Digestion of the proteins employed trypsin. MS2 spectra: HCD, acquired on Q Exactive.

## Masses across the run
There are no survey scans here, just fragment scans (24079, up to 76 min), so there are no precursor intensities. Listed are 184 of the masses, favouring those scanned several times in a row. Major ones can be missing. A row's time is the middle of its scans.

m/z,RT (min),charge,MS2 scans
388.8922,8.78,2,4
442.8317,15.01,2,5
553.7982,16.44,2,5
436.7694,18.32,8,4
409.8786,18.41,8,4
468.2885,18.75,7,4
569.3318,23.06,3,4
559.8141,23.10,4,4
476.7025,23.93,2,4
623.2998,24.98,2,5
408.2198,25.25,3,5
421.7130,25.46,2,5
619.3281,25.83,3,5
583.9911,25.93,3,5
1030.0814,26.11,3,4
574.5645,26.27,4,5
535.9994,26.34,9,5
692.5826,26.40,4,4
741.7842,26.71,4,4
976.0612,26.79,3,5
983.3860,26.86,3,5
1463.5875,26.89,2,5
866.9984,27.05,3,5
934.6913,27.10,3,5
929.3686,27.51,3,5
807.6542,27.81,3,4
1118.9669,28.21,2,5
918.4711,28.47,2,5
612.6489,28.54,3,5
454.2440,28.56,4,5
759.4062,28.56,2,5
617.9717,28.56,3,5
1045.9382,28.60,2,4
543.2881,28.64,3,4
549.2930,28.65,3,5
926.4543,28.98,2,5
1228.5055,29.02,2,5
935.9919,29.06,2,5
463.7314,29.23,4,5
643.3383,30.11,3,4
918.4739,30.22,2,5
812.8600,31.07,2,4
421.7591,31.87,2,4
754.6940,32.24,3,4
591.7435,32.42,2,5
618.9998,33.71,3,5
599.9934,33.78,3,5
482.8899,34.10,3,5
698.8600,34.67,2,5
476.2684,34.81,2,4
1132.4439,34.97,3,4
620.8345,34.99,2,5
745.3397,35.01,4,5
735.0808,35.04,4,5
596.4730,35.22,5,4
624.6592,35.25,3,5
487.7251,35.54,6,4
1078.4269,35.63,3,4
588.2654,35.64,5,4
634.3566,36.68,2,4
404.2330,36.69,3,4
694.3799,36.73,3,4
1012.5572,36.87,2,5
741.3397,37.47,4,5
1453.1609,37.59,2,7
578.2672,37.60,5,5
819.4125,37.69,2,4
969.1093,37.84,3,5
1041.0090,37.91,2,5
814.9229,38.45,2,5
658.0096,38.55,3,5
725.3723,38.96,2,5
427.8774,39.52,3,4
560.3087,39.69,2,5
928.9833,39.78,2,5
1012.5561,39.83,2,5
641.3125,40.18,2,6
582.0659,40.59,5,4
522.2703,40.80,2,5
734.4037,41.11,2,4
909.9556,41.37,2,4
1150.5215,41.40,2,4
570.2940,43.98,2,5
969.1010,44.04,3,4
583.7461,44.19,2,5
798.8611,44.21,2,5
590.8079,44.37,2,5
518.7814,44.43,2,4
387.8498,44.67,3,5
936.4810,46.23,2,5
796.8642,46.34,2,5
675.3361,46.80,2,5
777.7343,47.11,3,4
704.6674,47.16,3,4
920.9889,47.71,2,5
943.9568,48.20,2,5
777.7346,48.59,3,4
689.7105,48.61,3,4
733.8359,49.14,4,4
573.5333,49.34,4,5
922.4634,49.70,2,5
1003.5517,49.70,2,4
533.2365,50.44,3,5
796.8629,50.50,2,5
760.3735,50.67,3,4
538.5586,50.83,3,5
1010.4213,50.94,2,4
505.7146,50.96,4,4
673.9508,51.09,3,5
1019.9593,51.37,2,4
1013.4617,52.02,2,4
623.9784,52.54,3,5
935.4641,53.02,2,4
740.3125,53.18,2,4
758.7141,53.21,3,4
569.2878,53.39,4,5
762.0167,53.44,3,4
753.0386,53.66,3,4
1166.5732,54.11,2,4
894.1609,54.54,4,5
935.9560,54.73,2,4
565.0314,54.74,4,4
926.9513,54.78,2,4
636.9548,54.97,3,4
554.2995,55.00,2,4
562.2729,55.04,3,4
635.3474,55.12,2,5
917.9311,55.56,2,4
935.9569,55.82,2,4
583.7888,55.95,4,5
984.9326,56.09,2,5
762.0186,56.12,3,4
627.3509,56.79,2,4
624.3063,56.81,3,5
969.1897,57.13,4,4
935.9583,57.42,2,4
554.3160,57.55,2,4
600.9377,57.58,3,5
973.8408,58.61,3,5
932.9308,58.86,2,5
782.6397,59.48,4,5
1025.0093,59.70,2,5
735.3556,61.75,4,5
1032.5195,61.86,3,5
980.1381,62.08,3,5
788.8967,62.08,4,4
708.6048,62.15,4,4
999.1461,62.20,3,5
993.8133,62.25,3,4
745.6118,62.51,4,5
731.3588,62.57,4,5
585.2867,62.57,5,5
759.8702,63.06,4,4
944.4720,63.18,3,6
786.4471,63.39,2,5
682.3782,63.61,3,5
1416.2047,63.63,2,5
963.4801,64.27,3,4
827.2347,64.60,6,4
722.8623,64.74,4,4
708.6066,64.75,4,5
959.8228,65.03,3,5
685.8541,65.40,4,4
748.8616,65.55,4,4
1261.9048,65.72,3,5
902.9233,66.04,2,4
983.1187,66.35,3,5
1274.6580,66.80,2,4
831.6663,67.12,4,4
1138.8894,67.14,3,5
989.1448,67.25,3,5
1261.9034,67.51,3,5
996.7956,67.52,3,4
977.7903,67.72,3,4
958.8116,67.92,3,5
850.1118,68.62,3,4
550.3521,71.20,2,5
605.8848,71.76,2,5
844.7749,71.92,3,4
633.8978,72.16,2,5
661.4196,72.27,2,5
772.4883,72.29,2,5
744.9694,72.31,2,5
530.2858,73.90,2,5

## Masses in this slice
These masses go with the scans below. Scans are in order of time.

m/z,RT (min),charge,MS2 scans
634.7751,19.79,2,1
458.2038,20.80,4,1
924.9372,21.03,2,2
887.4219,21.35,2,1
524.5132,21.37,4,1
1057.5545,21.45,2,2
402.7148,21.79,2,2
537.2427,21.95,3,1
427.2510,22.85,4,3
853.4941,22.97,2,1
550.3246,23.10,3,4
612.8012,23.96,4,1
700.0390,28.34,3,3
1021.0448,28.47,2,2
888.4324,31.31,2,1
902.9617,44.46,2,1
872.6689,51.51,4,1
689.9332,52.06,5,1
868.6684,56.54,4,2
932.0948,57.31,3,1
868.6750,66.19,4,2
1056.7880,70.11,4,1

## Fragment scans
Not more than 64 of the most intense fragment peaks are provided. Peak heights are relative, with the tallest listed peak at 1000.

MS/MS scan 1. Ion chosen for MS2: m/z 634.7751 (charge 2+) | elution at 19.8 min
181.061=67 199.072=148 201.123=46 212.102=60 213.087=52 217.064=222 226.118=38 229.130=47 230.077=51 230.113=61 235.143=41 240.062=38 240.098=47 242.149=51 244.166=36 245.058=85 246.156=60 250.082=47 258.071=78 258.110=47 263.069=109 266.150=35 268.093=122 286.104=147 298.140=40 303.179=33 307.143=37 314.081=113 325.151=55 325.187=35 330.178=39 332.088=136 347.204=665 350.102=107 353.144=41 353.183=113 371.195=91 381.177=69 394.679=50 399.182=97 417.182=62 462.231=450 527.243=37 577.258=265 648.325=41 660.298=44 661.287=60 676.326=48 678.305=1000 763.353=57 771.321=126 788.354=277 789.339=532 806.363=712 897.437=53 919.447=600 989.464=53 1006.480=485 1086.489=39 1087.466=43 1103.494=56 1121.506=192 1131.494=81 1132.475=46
Hits: {"M[Oxidation]N[Deamidated]SLQTDDTAR": "99%"}
Marked peaks: {"b2-CH4SO": 199.07, "internal SL": 201.12, "internal QT-H2O": 212.10, "y2-NH3": 229.13, "internal QT": 230.11, "internal LQ": 242.15, "b2-H2O": 245.06, "y2": 246.16, "b2": 263.07, "b3-CH4SO": 286.10, "y3-NH3": 330.18, "b3-H2O": 332.09, "y3": 347.20, "b3": 350.10, "y7-H2O²⁺": 394.68, "y4": 462.23, "b5-CH4SO": 527.24, "y5": 577.26, "y6-H2O": 660.30, "y6": 678.31, "y7-H2O": 788.35, "y7-NH3": 789.34, "y7": 806.36, "y8": 919.45, "y9": 1006.48, "y10-H2O": 1103.49, "y10": 1121.51}

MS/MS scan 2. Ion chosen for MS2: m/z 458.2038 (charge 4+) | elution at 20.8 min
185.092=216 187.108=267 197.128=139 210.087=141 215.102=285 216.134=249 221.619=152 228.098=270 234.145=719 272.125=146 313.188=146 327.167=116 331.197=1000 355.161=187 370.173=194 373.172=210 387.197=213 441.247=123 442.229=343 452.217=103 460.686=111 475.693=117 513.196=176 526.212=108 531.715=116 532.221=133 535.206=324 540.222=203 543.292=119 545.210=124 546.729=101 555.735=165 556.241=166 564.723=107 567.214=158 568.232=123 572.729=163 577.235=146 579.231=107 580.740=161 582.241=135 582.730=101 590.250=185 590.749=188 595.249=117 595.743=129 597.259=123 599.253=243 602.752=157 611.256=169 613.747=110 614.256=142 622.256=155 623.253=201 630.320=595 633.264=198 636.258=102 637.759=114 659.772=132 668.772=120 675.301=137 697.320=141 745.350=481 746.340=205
Hits: {"VDGTPVTQGM[Oxidation]ETTQPSK, carrying a calcium ion in place of two protons (+37.947 Da) at an undetermined site": "40%", "something else": "60%"}
Marked peaks: {"a2": 187.11, "b2": 215.10, "y2-H2O": 216.13, "y4-NH3²⁺": 221.62, "y2": 234.15, "b3": 272.13, "y3-H2O": 313.19, "internal TQP": 327.17, "y3": 331.20, "b4-H2O": 355.16, "b4": 373.17, "y4-H2O": 441.25, "y4-NH3": 442.23, "b5-H2O": 452.22, "y11-H2O²⁺": 622.26}

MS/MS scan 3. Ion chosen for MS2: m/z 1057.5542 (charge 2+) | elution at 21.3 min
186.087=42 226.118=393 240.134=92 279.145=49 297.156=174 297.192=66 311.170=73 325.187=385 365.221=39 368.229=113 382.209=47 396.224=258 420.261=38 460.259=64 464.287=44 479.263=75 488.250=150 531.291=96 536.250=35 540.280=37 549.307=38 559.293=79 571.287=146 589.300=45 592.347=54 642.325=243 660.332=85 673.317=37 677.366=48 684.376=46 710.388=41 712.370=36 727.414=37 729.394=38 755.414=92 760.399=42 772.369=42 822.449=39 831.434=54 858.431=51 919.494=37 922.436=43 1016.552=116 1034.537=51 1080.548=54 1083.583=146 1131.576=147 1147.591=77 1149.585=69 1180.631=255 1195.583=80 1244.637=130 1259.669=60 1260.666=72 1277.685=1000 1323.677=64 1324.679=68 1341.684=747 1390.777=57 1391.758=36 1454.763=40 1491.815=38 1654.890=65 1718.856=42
Hits: {"APQVYTIPPPKEQM[Oxidation]AK[Carbamidomethyl]DK": "25%", "APQVYTIPPPKEQM[Oxidation]AKD[Carbamidomethyl]K": "5%", "something else": "70%"}
Too few site-determining ions to place the modification firmly.
Marked peaks, assuming the first: {"b3-H2O": 279.15, "b3": 297.16, "internal PQV": 325.19, "a4": 368.23, "b4": 396.22, "internal PPPK": 420.26, "internal PQVY": 488.25, "a5": 531.29, "internal PPPKE": 549.31, "b5": 559.29, "internal PQVYT": 589.30, "b6-H2O": 642.33, "b6": 660.33, "internal PPPKEQ": 677.37, "y6-CH4SO": 729.39, "b7-H2O": 755.41, "y7-CH4SO": 858.43, "y7": 922.44, "y9-CH4SO": 1083.58, "y9": 1147.59, "y10-CH4SO": 1180.63, "y10": 1244.64, "y11-CH4SO": 1277.69, "y11-H2O": 1323.68, "y11-NH3": 1324.68, "y11": 1341.68, "y12-CH4SO": 1390.78, "y12": 1454.76, "y13-CH4SO": 1491.82, "y14-CH4SO": 1654.89, "y14": 1718.86}

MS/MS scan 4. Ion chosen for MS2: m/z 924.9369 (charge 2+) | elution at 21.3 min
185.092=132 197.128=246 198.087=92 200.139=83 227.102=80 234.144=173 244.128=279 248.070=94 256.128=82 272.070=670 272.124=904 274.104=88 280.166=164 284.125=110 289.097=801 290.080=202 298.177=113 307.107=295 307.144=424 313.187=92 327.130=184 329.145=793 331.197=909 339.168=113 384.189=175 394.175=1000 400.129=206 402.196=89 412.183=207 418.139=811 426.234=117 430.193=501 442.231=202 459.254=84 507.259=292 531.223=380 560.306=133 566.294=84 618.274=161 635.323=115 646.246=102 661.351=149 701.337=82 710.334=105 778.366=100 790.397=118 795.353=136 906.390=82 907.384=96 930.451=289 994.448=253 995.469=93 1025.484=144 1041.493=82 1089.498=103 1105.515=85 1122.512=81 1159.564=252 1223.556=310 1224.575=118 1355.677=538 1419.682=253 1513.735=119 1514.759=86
Hits: {"[Carbamidomethyl]-VDGTPVTQGM[Oxidation]ETTQPSK": "70%", "something else": "30%"}
Marked peaks: {"y2": 234.14, "a2": 244.13, "internal GTP": 256.13, "b2": 272.12, "internal DGT": 274.10, "internal TPV-H2O": 280.17, "internal TPV": 298.18, "y3-H2O": 313.19, "b3": 329.15, "y3": 331.20, "a4": 402.20, "b4-H2O": 412.18, "internal PVTQ": 426.23, "b4": 430.19, "y4-NH3": 442.23, "y4": 459.25, "y5": 560.31, "y6": 661.35, "y13-H2O²⁺": 701.34, "y13²⁺": 710.33, "y7": 790.40, "y9-CH4SO": 930.45, "y9": 994.45, "y10": 1122.51, "y11-CH4SO": 1159.56, "y11": 1223.56, "y13-CH4SO": 1355.68, "y13": 1419.68}

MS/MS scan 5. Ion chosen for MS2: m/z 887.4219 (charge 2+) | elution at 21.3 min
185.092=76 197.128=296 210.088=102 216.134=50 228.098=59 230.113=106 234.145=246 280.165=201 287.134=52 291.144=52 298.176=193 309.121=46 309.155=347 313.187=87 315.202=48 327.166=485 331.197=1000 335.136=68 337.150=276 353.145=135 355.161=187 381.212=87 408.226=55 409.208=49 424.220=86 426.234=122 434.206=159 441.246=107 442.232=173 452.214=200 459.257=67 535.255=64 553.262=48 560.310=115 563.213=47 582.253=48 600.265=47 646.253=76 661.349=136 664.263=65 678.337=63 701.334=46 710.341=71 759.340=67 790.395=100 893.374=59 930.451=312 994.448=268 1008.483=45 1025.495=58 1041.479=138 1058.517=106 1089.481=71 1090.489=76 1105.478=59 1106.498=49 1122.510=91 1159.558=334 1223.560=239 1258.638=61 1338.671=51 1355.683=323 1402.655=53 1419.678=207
Hits: {"VD[Dehydrated]GTPVTQGM[Oxidation]ETTQPSK": "60%", "VDGT[Dehydrated]PVTQGM[Oxidation]ETTQPSK": "25%", "something else": "15%"}
Too few site-determining ions to place the modification firmly.
Marked peaks, assuming the first: {"internal PS": 185.09, "internal PV": 197.13, "y2-H2O": 216.13, "internal TQ": 230.11, "y2": 234.15, "internal TPV-H2O": 280.17, "internal TQG": 287.13, "internal TPV": 298.18, "y3-H2O": 313.19, "a4": 327.17, "y3": 331.20, "b4-H2O": 337.15, "internal D[Dehydrated]GTP": 353.15, "b4": 355.16, "a5": 424.22, "internal PVTQ": 426.23, "b5-H2O": 434.21, "y4-H2O": 441.25, "y4-NH3": 442.23, "b5": 452.21, "y4": 459.26, "y5": 560.31, "y6": 661.35, "y13-H2O²⁺": 701.33, "y13²⁺": 710.34, "y7": 790.40, "y9-CH4SO": 930.45, "y9": 994.45, "y10-CH4SO": 1058.52, "y10-NH3": 1105.48, "y10": 1122.51, "y11-CH4SO": 1159.56, "y11": 1223.56, "y13-CH4SO": 1355.68, "y13-NH3": 1402.66, "y13": 1419.68}

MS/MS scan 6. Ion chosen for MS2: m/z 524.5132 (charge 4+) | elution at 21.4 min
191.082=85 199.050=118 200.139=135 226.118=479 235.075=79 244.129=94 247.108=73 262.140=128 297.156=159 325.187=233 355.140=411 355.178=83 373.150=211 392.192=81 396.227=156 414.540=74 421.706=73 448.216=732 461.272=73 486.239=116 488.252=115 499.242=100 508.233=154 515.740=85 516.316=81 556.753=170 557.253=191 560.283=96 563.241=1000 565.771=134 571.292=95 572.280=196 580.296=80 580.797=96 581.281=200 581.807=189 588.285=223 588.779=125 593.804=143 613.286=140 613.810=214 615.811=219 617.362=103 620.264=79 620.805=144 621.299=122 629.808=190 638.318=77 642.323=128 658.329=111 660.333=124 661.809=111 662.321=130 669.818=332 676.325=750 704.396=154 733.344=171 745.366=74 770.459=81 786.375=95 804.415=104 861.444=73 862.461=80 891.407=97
Hits: {"APQVYTIPPPKEQM[Oxidation]AKDK and a potassium ion in place of a proton (+37.956 Da), position not fixed by the fragments": "35%", "something else": "65%"}
Marked peaks: {"y2-H2O": 244.13, "y2": 262.14, "b3": 297.16, "b4": 396.23, "y4": 461.27, "y10²⁺": 613.29, "b6-H2O": 642.32, "b6": 660.33, "y11²⁺": 661.81}

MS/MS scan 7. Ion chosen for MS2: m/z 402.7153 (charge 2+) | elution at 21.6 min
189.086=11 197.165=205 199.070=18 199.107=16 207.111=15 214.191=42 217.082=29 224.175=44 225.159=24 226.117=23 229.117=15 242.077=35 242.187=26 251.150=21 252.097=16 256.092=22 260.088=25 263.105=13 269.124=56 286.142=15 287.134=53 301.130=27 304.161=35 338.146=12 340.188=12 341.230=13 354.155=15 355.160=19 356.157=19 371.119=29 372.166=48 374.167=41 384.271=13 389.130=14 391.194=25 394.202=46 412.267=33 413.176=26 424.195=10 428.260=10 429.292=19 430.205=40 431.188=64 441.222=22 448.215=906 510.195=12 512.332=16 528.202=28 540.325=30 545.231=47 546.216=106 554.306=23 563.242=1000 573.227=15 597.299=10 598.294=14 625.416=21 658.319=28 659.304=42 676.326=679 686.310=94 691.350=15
Hits: {"KIDGSER": "99%"}
Marked peaks: {"internal SE-CO": 189.09, "internal SE-H2O": 199.07, "b4-NH3²⁺": 199.11, "a2": 214.19, "internal SE": 217.08, "b2-H2O": 224.18, "b2-NH3": 225.16, "internal ID": 229.12, "internal DGS-H2O": 242.08, "b2": 242.19, "internal DGS": 260.09, "internal IDG": 286.14, "y2-NH3": 287.13, "y2": 304.16, "b3-NH3": 340.19, "y3-NH3": 374.17, "internal DGSE": 389.13, "y3": 391.19, "p-NH3²⁺": 394.20, "y4-H2O": 430.21, "y4-NH3": 431.19, "y4": 448.22, "y5-H2O": 545.23, "y5-NH3": 546.22, "y5": 563.24, "y6-H2O": 658.32, "y6-NH3": 659.30, "y6": 676.33}

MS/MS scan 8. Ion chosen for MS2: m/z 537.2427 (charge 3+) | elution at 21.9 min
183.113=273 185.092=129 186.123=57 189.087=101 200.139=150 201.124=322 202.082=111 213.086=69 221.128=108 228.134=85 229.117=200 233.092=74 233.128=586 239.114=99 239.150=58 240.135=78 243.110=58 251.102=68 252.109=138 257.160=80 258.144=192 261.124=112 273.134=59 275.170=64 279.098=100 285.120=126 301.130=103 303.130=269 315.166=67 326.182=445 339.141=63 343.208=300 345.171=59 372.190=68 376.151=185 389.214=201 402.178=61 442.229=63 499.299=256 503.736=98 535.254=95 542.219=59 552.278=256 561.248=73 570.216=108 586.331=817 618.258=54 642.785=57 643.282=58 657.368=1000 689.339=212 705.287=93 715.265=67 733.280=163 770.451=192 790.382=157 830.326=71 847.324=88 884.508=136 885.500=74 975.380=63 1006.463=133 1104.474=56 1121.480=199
Hits: {"SLTSDDSAVYYC[Carbamidomethyl]AR at M+2": "45%", "something else": "55%"}
Marked peaks: {"b2-H2O": 183.11, "b2": 201.12, "y9": 1104.47}

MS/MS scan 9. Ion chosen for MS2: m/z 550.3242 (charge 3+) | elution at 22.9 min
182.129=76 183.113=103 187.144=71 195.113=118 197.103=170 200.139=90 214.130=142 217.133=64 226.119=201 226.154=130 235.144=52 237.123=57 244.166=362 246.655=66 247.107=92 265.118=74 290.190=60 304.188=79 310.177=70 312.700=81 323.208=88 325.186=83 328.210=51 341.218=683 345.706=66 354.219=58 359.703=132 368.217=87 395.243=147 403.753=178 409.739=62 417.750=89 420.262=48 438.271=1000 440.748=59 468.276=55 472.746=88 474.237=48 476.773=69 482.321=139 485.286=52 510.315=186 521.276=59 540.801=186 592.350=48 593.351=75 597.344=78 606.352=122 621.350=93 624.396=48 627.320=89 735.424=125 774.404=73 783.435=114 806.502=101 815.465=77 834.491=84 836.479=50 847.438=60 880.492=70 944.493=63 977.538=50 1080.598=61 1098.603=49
Hits: {"GRPKAPQVYTIPPPK": "99%"}
Marked peaks: {"internal PP": 195.11, "b2-NH3": 197.10, "internal KA": 200.14, "b2": 214.13, "internal PQ": 226.12, "y2-H2O": 226.15, "internal YT-CO": 237.12, "y2": 244.17, "b5-H2O²⁺": 246.66, "internal YT-H2O": 247.11, "internal YT": 265.12, "b6²⁺": 304.19, "y3-H2O": 323.21, "internal PQV": 325.19, "y3": 341.22, "b7-NH3²⁺": 359.70, "b7²⁺": 368.22, "b8²⁺": 417.75, "y4-H2O": 420.26, "y4": 438.27, "a5": 482.32, "b5": 510.32, "b10-H2O²⁺": 540.80, "b11-H2O²⁺": 597.34, "b11²⁺": 606.35, "b7": 735.42, "a8": 806.50, "y7": 815.47, "b8": 834.49, "b10-H2O": 1080.60, "b10": 1098.60}

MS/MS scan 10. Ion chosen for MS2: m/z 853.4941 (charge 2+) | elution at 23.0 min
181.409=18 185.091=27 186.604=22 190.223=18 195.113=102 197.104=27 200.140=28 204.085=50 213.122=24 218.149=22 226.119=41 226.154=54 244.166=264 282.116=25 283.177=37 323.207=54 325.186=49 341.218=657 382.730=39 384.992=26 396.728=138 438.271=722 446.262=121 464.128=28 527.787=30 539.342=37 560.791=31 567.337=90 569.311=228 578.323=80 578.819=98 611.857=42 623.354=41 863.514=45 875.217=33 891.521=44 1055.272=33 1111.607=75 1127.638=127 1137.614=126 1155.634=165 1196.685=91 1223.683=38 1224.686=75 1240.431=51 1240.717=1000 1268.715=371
Against scan 9, this peptide measures about 57.02 Da heavier. The peaks in common include scan 9's y2, y3 and y4. Shifted by that mass, divided by the ion's charge: scan 9's b5 to 567.34, b7²⁺ to 396.73, b8 to 891.52, b8²⁺ to 446.26, b10 to 1155.63.
Hits: {"GRPK[Carbamidomethyl]APQVYTIPPPK": "65%", "something else": "35%"}
Marked peaks: {"internal PP": 195.11, "b2-NH3": 197.10, "internal PQ": 226.12, "y2-H2O": 226.15, "y2": 244.17, "internal PK[Carbamidomethyl]": 283.18, "y3-H2O": 323.21, "internal PQV": 325.19, "y3": 341.22, "b7²⁺": 396.73, "y4": 438.27, "b8²⁺": 446.26, "b9²⁺": 527.79, "a5": 539.34, "b5": 567.34, "b10-H2O²⁺": 569.31, "b10²⁺": 578.32, "b8": 891.52, "a10": 1127.64, "b10-H2O": 1137.61, "b10": 1155.63, "a11": 1240.72, "b11": 1268.72}

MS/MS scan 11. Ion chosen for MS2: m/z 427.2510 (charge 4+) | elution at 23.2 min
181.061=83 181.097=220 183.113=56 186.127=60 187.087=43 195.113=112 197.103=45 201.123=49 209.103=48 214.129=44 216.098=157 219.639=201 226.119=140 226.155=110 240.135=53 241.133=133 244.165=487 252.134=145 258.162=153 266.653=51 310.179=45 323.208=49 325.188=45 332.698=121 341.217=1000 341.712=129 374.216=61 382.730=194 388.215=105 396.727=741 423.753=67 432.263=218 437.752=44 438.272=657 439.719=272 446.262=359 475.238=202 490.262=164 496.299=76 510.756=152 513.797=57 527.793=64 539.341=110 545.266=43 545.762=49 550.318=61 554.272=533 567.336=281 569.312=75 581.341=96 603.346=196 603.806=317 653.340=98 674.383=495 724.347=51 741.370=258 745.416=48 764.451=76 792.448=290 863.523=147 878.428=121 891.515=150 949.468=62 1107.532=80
Relative to scan 9, the neutral mass is about 57.02 Da heavier. The peaks in common include scan 9's b2, y2, y3 and y4. Moved by the same mass, divided by the ion's charge: scan 9's b5 to 567.34, b6²⁺ to 332.70, b7 to 792.45, b7²⁺ to 396.73, b8 to 891.52.
Hits: {"GRPK[Carbamidomethyl]APQVYTIPPPK": "70%", "something else": "30%"}
Marked peaks: {"internal PP": 195.11, "b2-NH3": 197.10, "b2": 214.13, "y4²⁺": 219.64, "internal PQ": 226.12, "y2-H2O": 226.16, "y2": 244.17, "y3-H2O": 323.21, "internal PQV": 325.19, "b6²⁺": 332.70, "y3": 341.22, "b7-NH3²⁺": 388.22, "b7²⁺": 396.73, "b8-NH3²⁺": 437.75, "y4": 438.27, "b8²⁺": 446.26, "b4": 496.30, "b9²⁺": 527.79, "a5": 539.34, "y14³⁺": 550.32, "b5": 567.34, "b10-H2O²⁺": 569.31, "b12-H2O²⁺": 674.38, "a7": 764.45, "b7": 792.45, "a8": 863.52, "b8": 891.52}

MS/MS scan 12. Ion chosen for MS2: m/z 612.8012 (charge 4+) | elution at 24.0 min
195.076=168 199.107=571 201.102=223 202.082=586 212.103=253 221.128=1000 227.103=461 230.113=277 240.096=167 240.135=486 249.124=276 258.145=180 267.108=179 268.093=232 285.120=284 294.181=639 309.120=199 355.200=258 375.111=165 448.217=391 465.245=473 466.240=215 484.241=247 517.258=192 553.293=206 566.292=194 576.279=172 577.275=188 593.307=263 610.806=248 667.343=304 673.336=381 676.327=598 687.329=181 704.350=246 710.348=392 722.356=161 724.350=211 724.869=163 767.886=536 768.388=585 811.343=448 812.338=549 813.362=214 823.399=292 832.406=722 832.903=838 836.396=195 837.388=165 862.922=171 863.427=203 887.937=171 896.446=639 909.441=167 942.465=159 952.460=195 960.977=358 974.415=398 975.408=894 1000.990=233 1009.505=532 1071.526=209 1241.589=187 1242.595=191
Hits: {"NSTQPEKESNLDRLNEQGNFK": "99%"}
Marked peaks: {"b2": 202.08, "b3-H2O": 285.12, "y2": 294.18, "internal PEK": 355.20, "y4-NH3": 448.22, "y4": 465.25, "y8-H2O²⁺": 466.24, "internal PEKE": 484.24, "y9²⁺": 553.29, "b15³⁺": 576.28, "y5": 593.31, "y10²⁺": 610.81, "y11²⁺": 667.34, "y17³⁺": 673.34, "y6": 722.36, "y13²⁺": 767.89, "y13²⁺+i": 768.39, "y14-H2O²⁺": 823.40, "y14²⁺": 832.41, "y14²⁺+i": 832.90, "y7": 836.40, "y15-NH3²⁺": 887.94, "y15²⁺": 896.45, "y16-NH3²⁺": 952.46, "y16²⁺": 960.98, "y17-NH3²⁺": 1000.99, "y17²⁺": 1009.51}

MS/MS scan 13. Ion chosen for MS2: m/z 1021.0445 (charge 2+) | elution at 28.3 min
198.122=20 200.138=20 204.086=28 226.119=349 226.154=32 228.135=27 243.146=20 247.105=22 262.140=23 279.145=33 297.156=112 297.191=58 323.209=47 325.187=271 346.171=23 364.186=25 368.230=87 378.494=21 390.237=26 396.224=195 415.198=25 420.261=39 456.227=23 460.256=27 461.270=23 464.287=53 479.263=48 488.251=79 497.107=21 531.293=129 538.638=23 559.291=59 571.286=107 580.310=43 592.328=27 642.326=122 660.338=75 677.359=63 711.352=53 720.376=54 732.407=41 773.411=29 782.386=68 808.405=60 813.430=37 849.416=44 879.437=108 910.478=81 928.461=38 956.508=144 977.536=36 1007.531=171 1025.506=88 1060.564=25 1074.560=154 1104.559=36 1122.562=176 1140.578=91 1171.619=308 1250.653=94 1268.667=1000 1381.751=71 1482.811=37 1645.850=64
Hits: {"APQVYTIPPPKEQMAKDK": "99%"}
Marked peaks: {"internal AK": 200.14, "internal PQ": 226.12, "internal PK": 226.15, "internal QV": 228.14, "y2": 262.14, "b3-H2O": 279.15, "b3": 297.16, "internal PPK": 323.21, "internal PQV": 325.19, "internal VYT": 364.19, "a4": 368.23, "y3": 390.24, "b4": 396.22, "internal PPPK": 420.26, "y4": 461.27, "internal PQVY": 488.25, "a5": 531.29, "b5": 559.29, "internal PPKEQ": 580.31, "b6-H2O": 642.33, "b6": 660.34, "internal PPPKEQ": 677.36, "internal PPKEQM": 711.35, "y6": 720.38, "b7": 773.41, "b14-NH3²⁺": 782.39, "y7": 849.42, "y9": 1074.56, "y10": 1171.62, "y11-H2O": 1250.65, "y11": 1268.67, "y12": 1381.75, "y13": 1482.81, "y14": 1645.85}

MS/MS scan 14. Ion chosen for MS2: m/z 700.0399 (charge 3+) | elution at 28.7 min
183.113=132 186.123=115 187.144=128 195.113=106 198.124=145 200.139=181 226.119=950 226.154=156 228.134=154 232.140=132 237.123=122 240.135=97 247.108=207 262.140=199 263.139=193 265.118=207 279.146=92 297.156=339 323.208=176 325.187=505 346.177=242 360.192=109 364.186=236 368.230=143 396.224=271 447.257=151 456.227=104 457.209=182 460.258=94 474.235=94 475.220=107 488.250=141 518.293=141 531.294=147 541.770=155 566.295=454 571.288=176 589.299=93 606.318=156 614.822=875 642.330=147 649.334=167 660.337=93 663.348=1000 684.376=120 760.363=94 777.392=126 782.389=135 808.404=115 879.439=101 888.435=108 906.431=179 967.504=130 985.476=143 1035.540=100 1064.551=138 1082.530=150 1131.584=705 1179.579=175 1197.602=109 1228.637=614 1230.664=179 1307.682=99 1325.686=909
Against scan 13, the neutral mass is about 57.02 Da heavier. The peaks in common include scan 13's b3, b4, b6 and y2. Shifted by that mass: that scan's y3 to 447.26, y4 to 518.29, y6 to 777.39, y7 to 906.43, y9 to 1131.58.
Hits: {"APQVYTIPPPKEQMAK[Carbamidomethyl]DK": "85%", "something else": "15%"}
Marked peaks: {"internal PP": 195.11, "internal PQ-CO": 198.12, "internal QV-CO": 200.14, "internal PQ": 226.12, "internal PK": 226.15, "internal QV": 228.13, "internal YT-CO": 237.12, "internal YT-H2O": 247.11, "y2": 262.14, "internal VY": 263.14, "internal YT": 265.12, "b3-H2O": 279.15, "b3": 297.16, "internal PPK": 323.21, "internal PQV": 325.19, "internal VYT-H2O": 346.18, "internal VYT": 364.19, "a4": 368.23, "b4": 396.22, "y3": 447.26, "internal PQVY": 488.25, "y4": 518.29, "y9²⁺": 566.30, "internal PQVYT": 589.30, "y10²⁺": 614.82, "b6-H2O": 642.33, "y5": 649.33, "b6": 660.34, "y11²⁺": 663.35, "y6-NH3": 760.36, "y6": 777.39, "y7": 906.43, "b17-H2O²⁺": 967.50, "y9": 1131.58, "y10": 1228.64, "y11-H2O": 1307.68, "y11": 1325.69}

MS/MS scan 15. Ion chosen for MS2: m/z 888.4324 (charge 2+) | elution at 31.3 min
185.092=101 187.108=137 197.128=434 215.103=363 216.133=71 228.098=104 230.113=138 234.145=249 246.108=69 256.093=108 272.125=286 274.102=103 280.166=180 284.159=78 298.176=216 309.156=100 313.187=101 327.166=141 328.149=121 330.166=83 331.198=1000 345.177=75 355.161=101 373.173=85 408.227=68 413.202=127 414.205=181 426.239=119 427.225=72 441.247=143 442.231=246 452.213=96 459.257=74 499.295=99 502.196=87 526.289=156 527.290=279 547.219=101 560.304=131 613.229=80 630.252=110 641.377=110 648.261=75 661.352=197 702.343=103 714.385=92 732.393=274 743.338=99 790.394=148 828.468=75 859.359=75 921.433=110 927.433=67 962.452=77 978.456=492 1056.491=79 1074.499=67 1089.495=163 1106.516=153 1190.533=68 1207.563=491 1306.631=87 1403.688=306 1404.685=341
Hits: {"VDGTPVTQGMETTQPSK": "99%"}
Marked peaks: {"internal PS": 185.09, "a2": 187.11, "internal PV": 197.13, "b2": 215.10, "y2-H2O": 216.13, "internal TQ": 230.11, "y2": 234.15, "internal DGT-H2O": 256.09, "b3": 272.13, "internal DGT": 274.10, "internal TPV-H2O": 280.17, "internal TPV": 298.18, "internal TQP-H2O": 309.16, "y3-H2O": 313.19, "internal TQP": 327.17, "y3": 331.20, "a4": 345.18, "b4-H2O": 355.16, "b4": 373.17, "y4-H2O": 441.25, "y4-NH3": 442.23, "b5-H2O": 452.21, "y4": 459.26, "y5": 560.30, "y6": 661.35, "y13²⁺": 702.34, "y7": 790.39, "y8": 921.43, "y9": 978.46, "y10-NH3": 1089.50, "y10": 1106.52, "y11-NH3": 1190.53, "y11": 1207.56, "y12": 1306.63, "y13": 1403.69, "y13+i": 1404.69}

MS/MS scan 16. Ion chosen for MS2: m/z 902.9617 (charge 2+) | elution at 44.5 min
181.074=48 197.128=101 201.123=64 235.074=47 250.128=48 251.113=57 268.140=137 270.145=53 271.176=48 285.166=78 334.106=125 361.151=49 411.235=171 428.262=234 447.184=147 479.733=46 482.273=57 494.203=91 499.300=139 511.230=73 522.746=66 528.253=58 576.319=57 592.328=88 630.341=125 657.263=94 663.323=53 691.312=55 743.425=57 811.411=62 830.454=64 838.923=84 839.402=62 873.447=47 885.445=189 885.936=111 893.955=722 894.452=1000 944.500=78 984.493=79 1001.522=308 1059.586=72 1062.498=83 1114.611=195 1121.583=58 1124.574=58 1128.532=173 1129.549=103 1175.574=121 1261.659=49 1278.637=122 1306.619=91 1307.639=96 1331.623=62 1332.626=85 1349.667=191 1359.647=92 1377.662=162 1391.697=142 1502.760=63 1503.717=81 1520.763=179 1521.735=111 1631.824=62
Hits: {"QRENYLGNSLMAPVGR": "99%"}
Marked peaks: {"internal PV": 197.13, "internal SL": 201.12, "b2-NH3": 268.14, "b2": 285.17, "y4-NH3": 411.24, "y4": 428.26, "y5-NH3": 482.27, "y5": 499.30, "b4-NH3": 511.23, "b9-H2O²⁺": 522.75, "b4": 528.25, "y6": 630.34, "a5": 663.32, "b5": 691.31, "y7": 743.43, "y8": 830.45, "y15²⁺": 838.92, "p-H2O²⁺": 893.96, "p-NH3²⁺": 894.45, "y9": 944.50, "y10-NH3": 984.49, "y10": 1001.52, "b9": 1062.50, "y11": 1114.61, "b10": 1175.57, "b11": 1306.62, "a12": 1349.67, "b12-H2O": 1359.65, "b12": 1377.66, "y13": 1391.70, "y14-H2O": 1502.76, "y14-NH3": 1503.72, "y14": 1520.76}

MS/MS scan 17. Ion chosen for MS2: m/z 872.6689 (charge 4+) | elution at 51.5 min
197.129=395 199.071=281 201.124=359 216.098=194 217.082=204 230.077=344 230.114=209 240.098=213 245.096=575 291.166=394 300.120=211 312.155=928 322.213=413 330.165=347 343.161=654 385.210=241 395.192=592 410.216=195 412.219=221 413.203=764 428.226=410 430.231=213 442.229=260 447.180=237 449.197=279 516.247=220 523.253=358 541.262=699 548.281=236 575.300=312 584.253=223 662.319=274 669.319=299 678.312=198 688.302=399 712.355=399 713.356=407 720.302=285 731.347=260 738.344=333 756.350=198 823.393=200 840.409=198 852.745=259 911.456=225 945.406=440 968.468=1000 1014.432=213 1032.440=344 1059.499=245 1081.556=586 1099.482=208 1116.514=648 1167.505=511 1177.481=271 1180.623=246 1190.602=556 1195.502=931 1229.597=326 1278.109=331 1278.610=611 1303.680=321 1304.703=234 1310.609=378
Hits: {"[Delta:H(2)C(2)]-LGDTQQSIPGNEERFDSYPM[Oxidation]VLGAQHFHSGK": "65%", "[Delta:H(2)C(2)]-LGDTQQSIP[Oxidation]GNEERFDSYPMVLGAQHFHSGK": "25%"}
Too few site-determining ions to place the modification firmly.
Marked peaks, assuming the first: {"b2": 197.13, "y3": 291.17, "b3": 312.16, "a4": 385.21, "b4-H2O": 395.19, "y4-H2O": 410.22, "b4": 413.20, "y4": 428.23, "b5-H2O": 523.25, "b5": 541.26, "y5": 575.30, "b6": 669.32, "y6": 712.36, "b7-H2O": 738.34, "b7": 756.35, "y7-NH3": 823.39, "y7": 840.41, "y8": 911.46, "y9": 968.47, "y28³⁺": 1059.50, "y10": 1081.56, "y11": 1180.62}

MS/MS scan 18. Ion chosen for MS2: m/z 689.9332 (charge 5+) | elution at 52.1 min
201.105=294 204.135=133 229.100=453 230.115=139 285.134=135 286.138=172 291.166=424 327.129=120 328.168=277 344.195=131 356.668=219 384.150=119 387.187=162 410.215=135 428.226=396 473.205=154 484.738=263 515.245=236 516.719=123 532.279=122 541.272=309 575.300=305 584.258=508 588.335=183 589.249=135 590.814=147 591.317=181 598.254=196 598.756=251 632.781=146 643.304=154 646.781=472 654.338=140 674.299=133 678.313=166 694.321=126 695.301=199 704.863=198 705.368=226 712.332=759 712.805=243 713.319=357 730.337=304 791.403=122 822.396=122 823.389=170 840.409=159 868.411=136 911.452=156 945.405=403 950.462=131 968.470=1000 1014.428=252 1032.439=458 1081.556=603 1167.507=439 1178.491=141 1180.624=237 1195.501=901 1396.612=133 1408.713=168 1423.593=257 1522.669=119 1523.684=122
Hits: {"LGDTQQSIPGNEERFDSYPMVLGAQHFHSGK": "99%"}
Marked peaks: {"internal PM-CO": 201.11, "y2": 204.14, "internal PM": 229.10, "internal TQ": 230.12, "internal HF": 285.13, "b3": 286.14, "y3": 291.17, "internal PMV": 328.17, "b4": 387.19, "y4-H2O": 410.22, "y4": 428.23, "y9²⁺": 484.74, "b5": 515.25, "y10-H2O²⁺": 532.28, "y5": 575.30, "y11²⁺": 590.81, "y11²⁺+i": 591.32, "b6": 643.30, "y13²⁺": 704.86, "y13²⁺+i": 705.37, "b7-H2O": 712.33, "b7-NH3": 713.32, "b7": 730.34, "y7-H2O": 822.40, "y7-NH3": 823.39, "y7": 840.41, "y23³⁺": 868.41, "y8": 911.45, "y9-H2O": 950.46, "y9": 968.47, "y10": 1081.56, "y11": 1180.62, "y13": 1408.71}

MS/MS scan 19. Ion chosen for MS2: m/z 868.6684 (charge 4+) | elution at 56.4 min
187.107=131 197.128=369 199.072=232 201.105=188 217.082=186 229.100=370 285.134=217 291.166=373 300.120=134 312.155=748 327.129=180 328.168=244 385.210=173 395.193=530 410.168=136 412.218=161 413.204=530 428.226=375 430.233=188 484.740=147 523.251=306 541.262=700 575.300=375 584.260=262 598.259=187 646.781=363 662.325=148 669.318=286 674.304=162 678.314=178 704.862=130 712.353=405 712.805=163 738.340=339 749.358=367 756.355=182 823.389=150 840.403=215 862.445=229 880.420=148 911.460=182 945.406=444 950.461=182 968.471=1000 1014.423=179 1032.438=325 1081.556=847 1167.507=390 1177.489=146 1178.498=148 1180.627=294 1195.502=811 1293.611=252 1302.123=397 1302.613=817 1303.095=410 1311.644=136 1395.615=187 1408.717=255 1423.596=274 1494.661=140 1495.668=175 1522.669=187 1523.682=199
Relative to scan 18, this peptide measures about 26.01 Da heavier. Shared peaks include that scan's y7, y8, y9, y9²⁺, y10, y11, y13 and y13²⁺. Shifted by that mass: scan 18's b3 to 312.16, b4 to 413.20, b5 to 541.26, b6 to 669.32, b7 to 756.36.
Hits: {"[Delta:H(2)C(2)]-LGDTQQSIPGNEERFDSYPMVLGAQHFHSGK": "90%"}
Marked peaks: {"y2-NH3": 187.11, "b2": 197.13, "internal DT-H2O": 199.07, "internal PM-CO": 201.11, "internal DT": 217.08, "internal PM": 229.10, "internal HF": 285.13, "y3": 291.17, "b3": 312.16, "internal PMV": 328.17, "a4": 385.21, "b4-H2O": 395.19, "b4": 413.20, "y4": 428.23, "y9²⁺": 484.74, "b5-H2O": 523.25, "b5": 541.26, "y5": 575.30, "b6": 669.32, "y13²⁺": 704.86, "y6": 712.35, "b7-H2O": 738.34, "b7": 756.36, "y7-NH3": 823.39, "y7": 840.40, "y8": 911.46, "y9-H2O": 950.46, "y9": 968.47, "y10": 1081.56, "y11": 1180.63, "y23-NH3²⁺": 1293.61, "y23²⁺": 1302.12, "y13": 1408.72}

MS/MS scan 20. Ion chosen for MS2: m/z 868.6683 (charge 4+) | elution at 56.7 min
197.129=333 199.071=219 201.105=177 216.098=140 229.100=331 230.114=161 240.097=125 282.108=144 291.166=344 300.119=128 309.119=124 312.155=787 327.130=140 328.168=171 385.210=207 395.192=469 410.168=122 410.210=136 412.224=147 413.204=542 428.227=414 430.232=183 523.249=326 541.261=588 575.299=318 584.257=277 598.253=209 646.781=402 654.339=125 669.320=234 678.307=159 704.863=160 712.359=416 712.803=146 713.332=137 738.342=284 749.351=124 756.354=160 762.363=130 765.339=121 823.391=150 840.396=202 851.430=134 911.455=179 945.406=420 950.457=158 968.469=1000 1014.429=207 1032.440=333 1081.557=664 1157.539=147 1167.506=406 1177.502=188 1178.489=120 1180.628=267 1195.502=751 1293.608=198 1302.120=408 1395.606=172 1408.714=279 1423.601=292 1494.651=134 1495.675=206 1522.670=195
Same precursor as scan 19 and at about the same time. Recurring here: that scan's y6, y8, y9, y10, y11, y13, y13²⁺ and y23²⁺.
Hits: {"[Delta:H(2)C(2)]-LGDTQQSIPGNEERFDSYPMVLGAQHFHSGK": "90%"}
Marked peaks: {"b2": 197.13, "internal PM-CO": 201.11, "internal QS": 216.10, "internal PM": 229.10, "internal TQ": 230.11, "y3": 291.17, "b3": 312.16, "internal PMV": 328.17, "a4": 385.21, "b4-H2O": 395.19, "y4-H2O": 410.21, "b4": 413.20, "y4": 428.23, "b5-H2O": 523.25, "b5": 541.26, "y5": 575.30, "b6": 669.32, "y13²⁺": 704.86, "y6": 712.36, "b7-H2O": 738.34, "b7": 756.35, "y7-NH3": 823.39, "b8-H2O": 851.43, "y8": 911.46, "y9-H2O": 950.46, "y9": 968.47, "y10": 1081.56, "y11": 1180.63, "y23-NH3²⁺": 1293.61, "y23²⁺": 1302.12, "y13": 1408.71}

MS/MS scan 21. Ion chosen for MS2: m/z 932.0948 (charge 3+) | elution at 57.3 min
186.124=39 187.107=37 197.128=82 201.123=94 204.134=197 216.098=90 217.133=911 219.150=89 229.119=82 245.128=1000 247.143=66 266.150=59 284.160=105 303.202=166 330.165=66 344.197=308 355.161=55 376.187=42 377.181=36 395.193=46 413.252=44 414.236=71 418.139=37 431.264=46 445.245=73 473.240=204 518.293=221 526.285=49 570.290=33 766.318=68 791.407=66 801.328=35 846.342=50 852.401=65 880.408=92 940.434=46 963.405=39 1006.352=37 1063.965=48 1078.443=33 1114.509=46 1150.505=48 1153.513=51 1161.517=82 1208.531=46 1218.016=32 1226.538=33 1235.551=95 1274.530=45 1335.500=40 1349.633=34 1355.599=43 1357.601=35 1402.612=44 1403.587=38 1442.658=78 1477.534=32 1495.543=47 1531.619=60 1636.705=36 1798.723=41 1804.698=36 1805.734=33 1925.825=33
Hits: {"PFVEPVSIEC[Carbamidomethyl]GHSFC[Carbamidomethyl]QEC[Carbamidomethyl]ISQVGK": "99%"}
Marked peaks: {"y2-H2O": 186.12, "y2-NH3": 187.11, "internal PV": 197.13, "internal SI": 201.12, "y2": 204.13, "internal SQ": 216.10, "a2": 217.13, "internal FV-CO": 219.15, "internal VE": 229.12, "b2": 245.13, "internal FV": 247.14, "internal PVS-H2O": 266.15, "internal PVS": 284.16, "y3": 303.20, "internal SIE": 330.17, "b3": 344.20, "internal FVE": 376.19, "y4-H2O": 413.25, "y4-NH3": 414.24, "internal C[Carbamidomethyl]QE": 418.14, "y4": 431.26, "a4": 445.25, "b4": 473.24, "y5": 518.29, "internal PVSIE": 526.29, "b5": 570.29, "y7": 791.41, "y16²⁺": 963.41, "y20²⁺": 1161.52, "y10": 1208.53, "y11": 1355.60, "y12": 1442.66, "y14": 1636.71}

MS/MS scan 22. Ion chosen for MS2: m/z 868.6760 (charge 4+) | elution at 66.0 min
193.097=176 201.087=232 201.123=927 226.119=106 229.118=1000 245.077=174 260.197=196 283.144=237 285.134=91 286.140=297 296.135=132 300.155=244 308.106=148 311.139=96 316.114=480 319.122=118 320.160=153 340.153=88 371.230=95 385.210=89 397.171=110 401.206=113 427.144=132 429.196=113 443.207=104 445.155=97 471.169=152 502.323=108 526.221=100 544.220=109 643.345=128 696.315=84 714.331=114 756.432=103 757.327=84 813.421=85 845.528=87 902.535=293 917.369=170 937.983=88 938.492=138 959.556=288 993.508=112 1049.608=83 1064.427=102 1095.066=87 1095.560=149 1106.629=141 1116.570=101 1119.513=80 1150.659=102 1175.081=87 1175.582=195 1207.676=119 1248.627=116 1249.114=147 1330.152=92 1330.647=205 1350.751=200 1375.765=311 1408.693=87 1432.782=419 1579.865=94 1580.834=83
Hits: unknown

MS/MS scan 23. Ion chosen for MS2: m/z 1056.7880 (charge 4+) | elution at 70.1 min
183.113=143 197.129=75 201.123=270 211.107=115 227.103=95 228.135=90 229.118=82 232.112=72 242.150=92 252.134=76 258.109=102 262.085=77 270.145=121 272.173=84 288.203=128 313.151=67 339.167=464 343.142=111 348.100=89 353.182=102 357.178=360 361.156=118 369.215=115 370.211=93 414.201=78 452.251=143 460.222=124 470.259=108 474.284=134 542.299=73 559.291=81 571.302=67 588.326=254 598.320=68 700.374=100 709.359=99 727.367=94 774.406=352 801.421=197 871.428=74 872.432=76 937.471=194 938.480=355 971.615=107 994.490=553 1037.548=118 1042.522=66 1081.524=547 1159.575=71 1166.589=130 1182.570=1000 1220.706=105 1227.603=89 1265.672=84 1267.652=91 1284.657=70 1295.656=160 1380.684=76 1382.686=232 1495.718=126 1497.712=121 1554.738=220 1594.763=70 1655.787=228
Hits: {"EVQLQESGPSLVKPSQTLSLTC[Carbamidomethyl]SVTGDSITSGYWNWIR": "90%"}
Marked peaks: {"a2": 201.12, "b2-H2O": 211.11, "internal VQ": 228.14, "b2": 229.12, "internal QL": 242.15, "internal QE": 258.11, "internal TC[Carbamidomethyl]": 262.09, "y2": 288.20, "internal PSQ": 313.15, "b3-H2O": 339.17, "b3": 357.18, "internal QLQ": 370.21, "internal PSQT": 414.20, "b4-H2O": 452.25, "b4": 470.26, "y3": 474.28, "y4-NH3": 571.30, "y4": 588.33, "b5": 598.32, "b6-H2O": 709.36, "b6": 727.37, "y5": 774.41, "y6": 937.47, "y7": 994.49, "y8": 1081.52, "y32³⁺": 1166.59, "y9": 1182.57, "b12": 1267.65, "y10": 1295.66, "y11": 1382.69, "y12": 1497.71, "y13": 1554.74, "y14": 1655.79}

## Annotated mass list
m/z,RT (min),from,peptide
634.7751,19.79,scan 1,M[Oxidation]N[Deamidated]SLQTDDTAR
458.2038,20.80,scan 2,VDGTPVTQGM[Oxidation]ETTQPSK with a calcium ion in place of two protons (+37.947 Da); the site is not settled (only a guess)
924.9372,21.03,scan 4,[Carbamidomethyl]-VDGTPVTQGM[Oxidation]ETTQPSK (uncertain)
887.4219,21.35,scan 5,VD[Dehydrated]GTPVTQGM[Oxidation]ETTQPSK (site uncertain)
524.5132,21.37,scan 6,APQVYTIPPPKEQM[Oxidation]AKDK with a potassium ion in place of a proton (+37.956 Da); the site is not settled (only a guess)
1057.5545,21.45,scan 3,APQVYTIPPPKEQM[Oxidation]AK[Carbamidomethyl]DK (only a guess)
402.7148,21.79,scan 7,KIDGSER
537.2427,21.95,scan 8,SLTSDDSAVYYC[Carbamidomethyl]AR at M+2 (only a guess)
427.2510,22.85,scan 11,GRPK[Carbamidomethyl]APQVYTIPPPK (uncertain)
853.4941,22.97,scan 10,GRPK[Carbamidomethyl]APQVYTIPPPK (uncertain)
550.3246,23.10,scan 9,GRPKAPQVYTIPPPK
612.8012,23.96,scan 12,NSTQPEKESNLDRLNEQGNFK
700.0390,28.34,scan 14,APQVYTIPPPKEQMAK[Carbamidomethyl]DK
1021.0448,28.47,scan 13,APQVYTIPPPKEQMAKDK
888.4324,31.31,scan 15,VDGTPVTQGMETTQPSK
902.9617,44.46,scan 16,QRENYLGNSLMAPVGR
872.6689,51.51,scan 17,[Delta:H(2)C(2)]-LGDTQQSIPGNEERFDSYPM[Oxidation]VLGAQHFHSGK (site uncertain)
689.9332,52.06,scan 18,LGDTQQSIPGNEERFDSYPMVLGAQHFHSGK
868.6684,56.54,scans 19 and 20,[Delta:H(2)C(2)]-LGDTQQSIPGNEERFDSYPMVLGAQHFHSGK
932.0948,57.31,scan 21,PFVEPVSIEC[Carbamidomethyl]GHSFC[Carbamidomethyl]QEC[Carbamidomethyl]ISQVGK
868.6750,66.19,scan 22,unlabelled
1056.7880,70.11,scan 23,EVQLQESGPSLVKPSQTLSLTC[Carbamidomethyl]SVTGDSITSGYWNWIR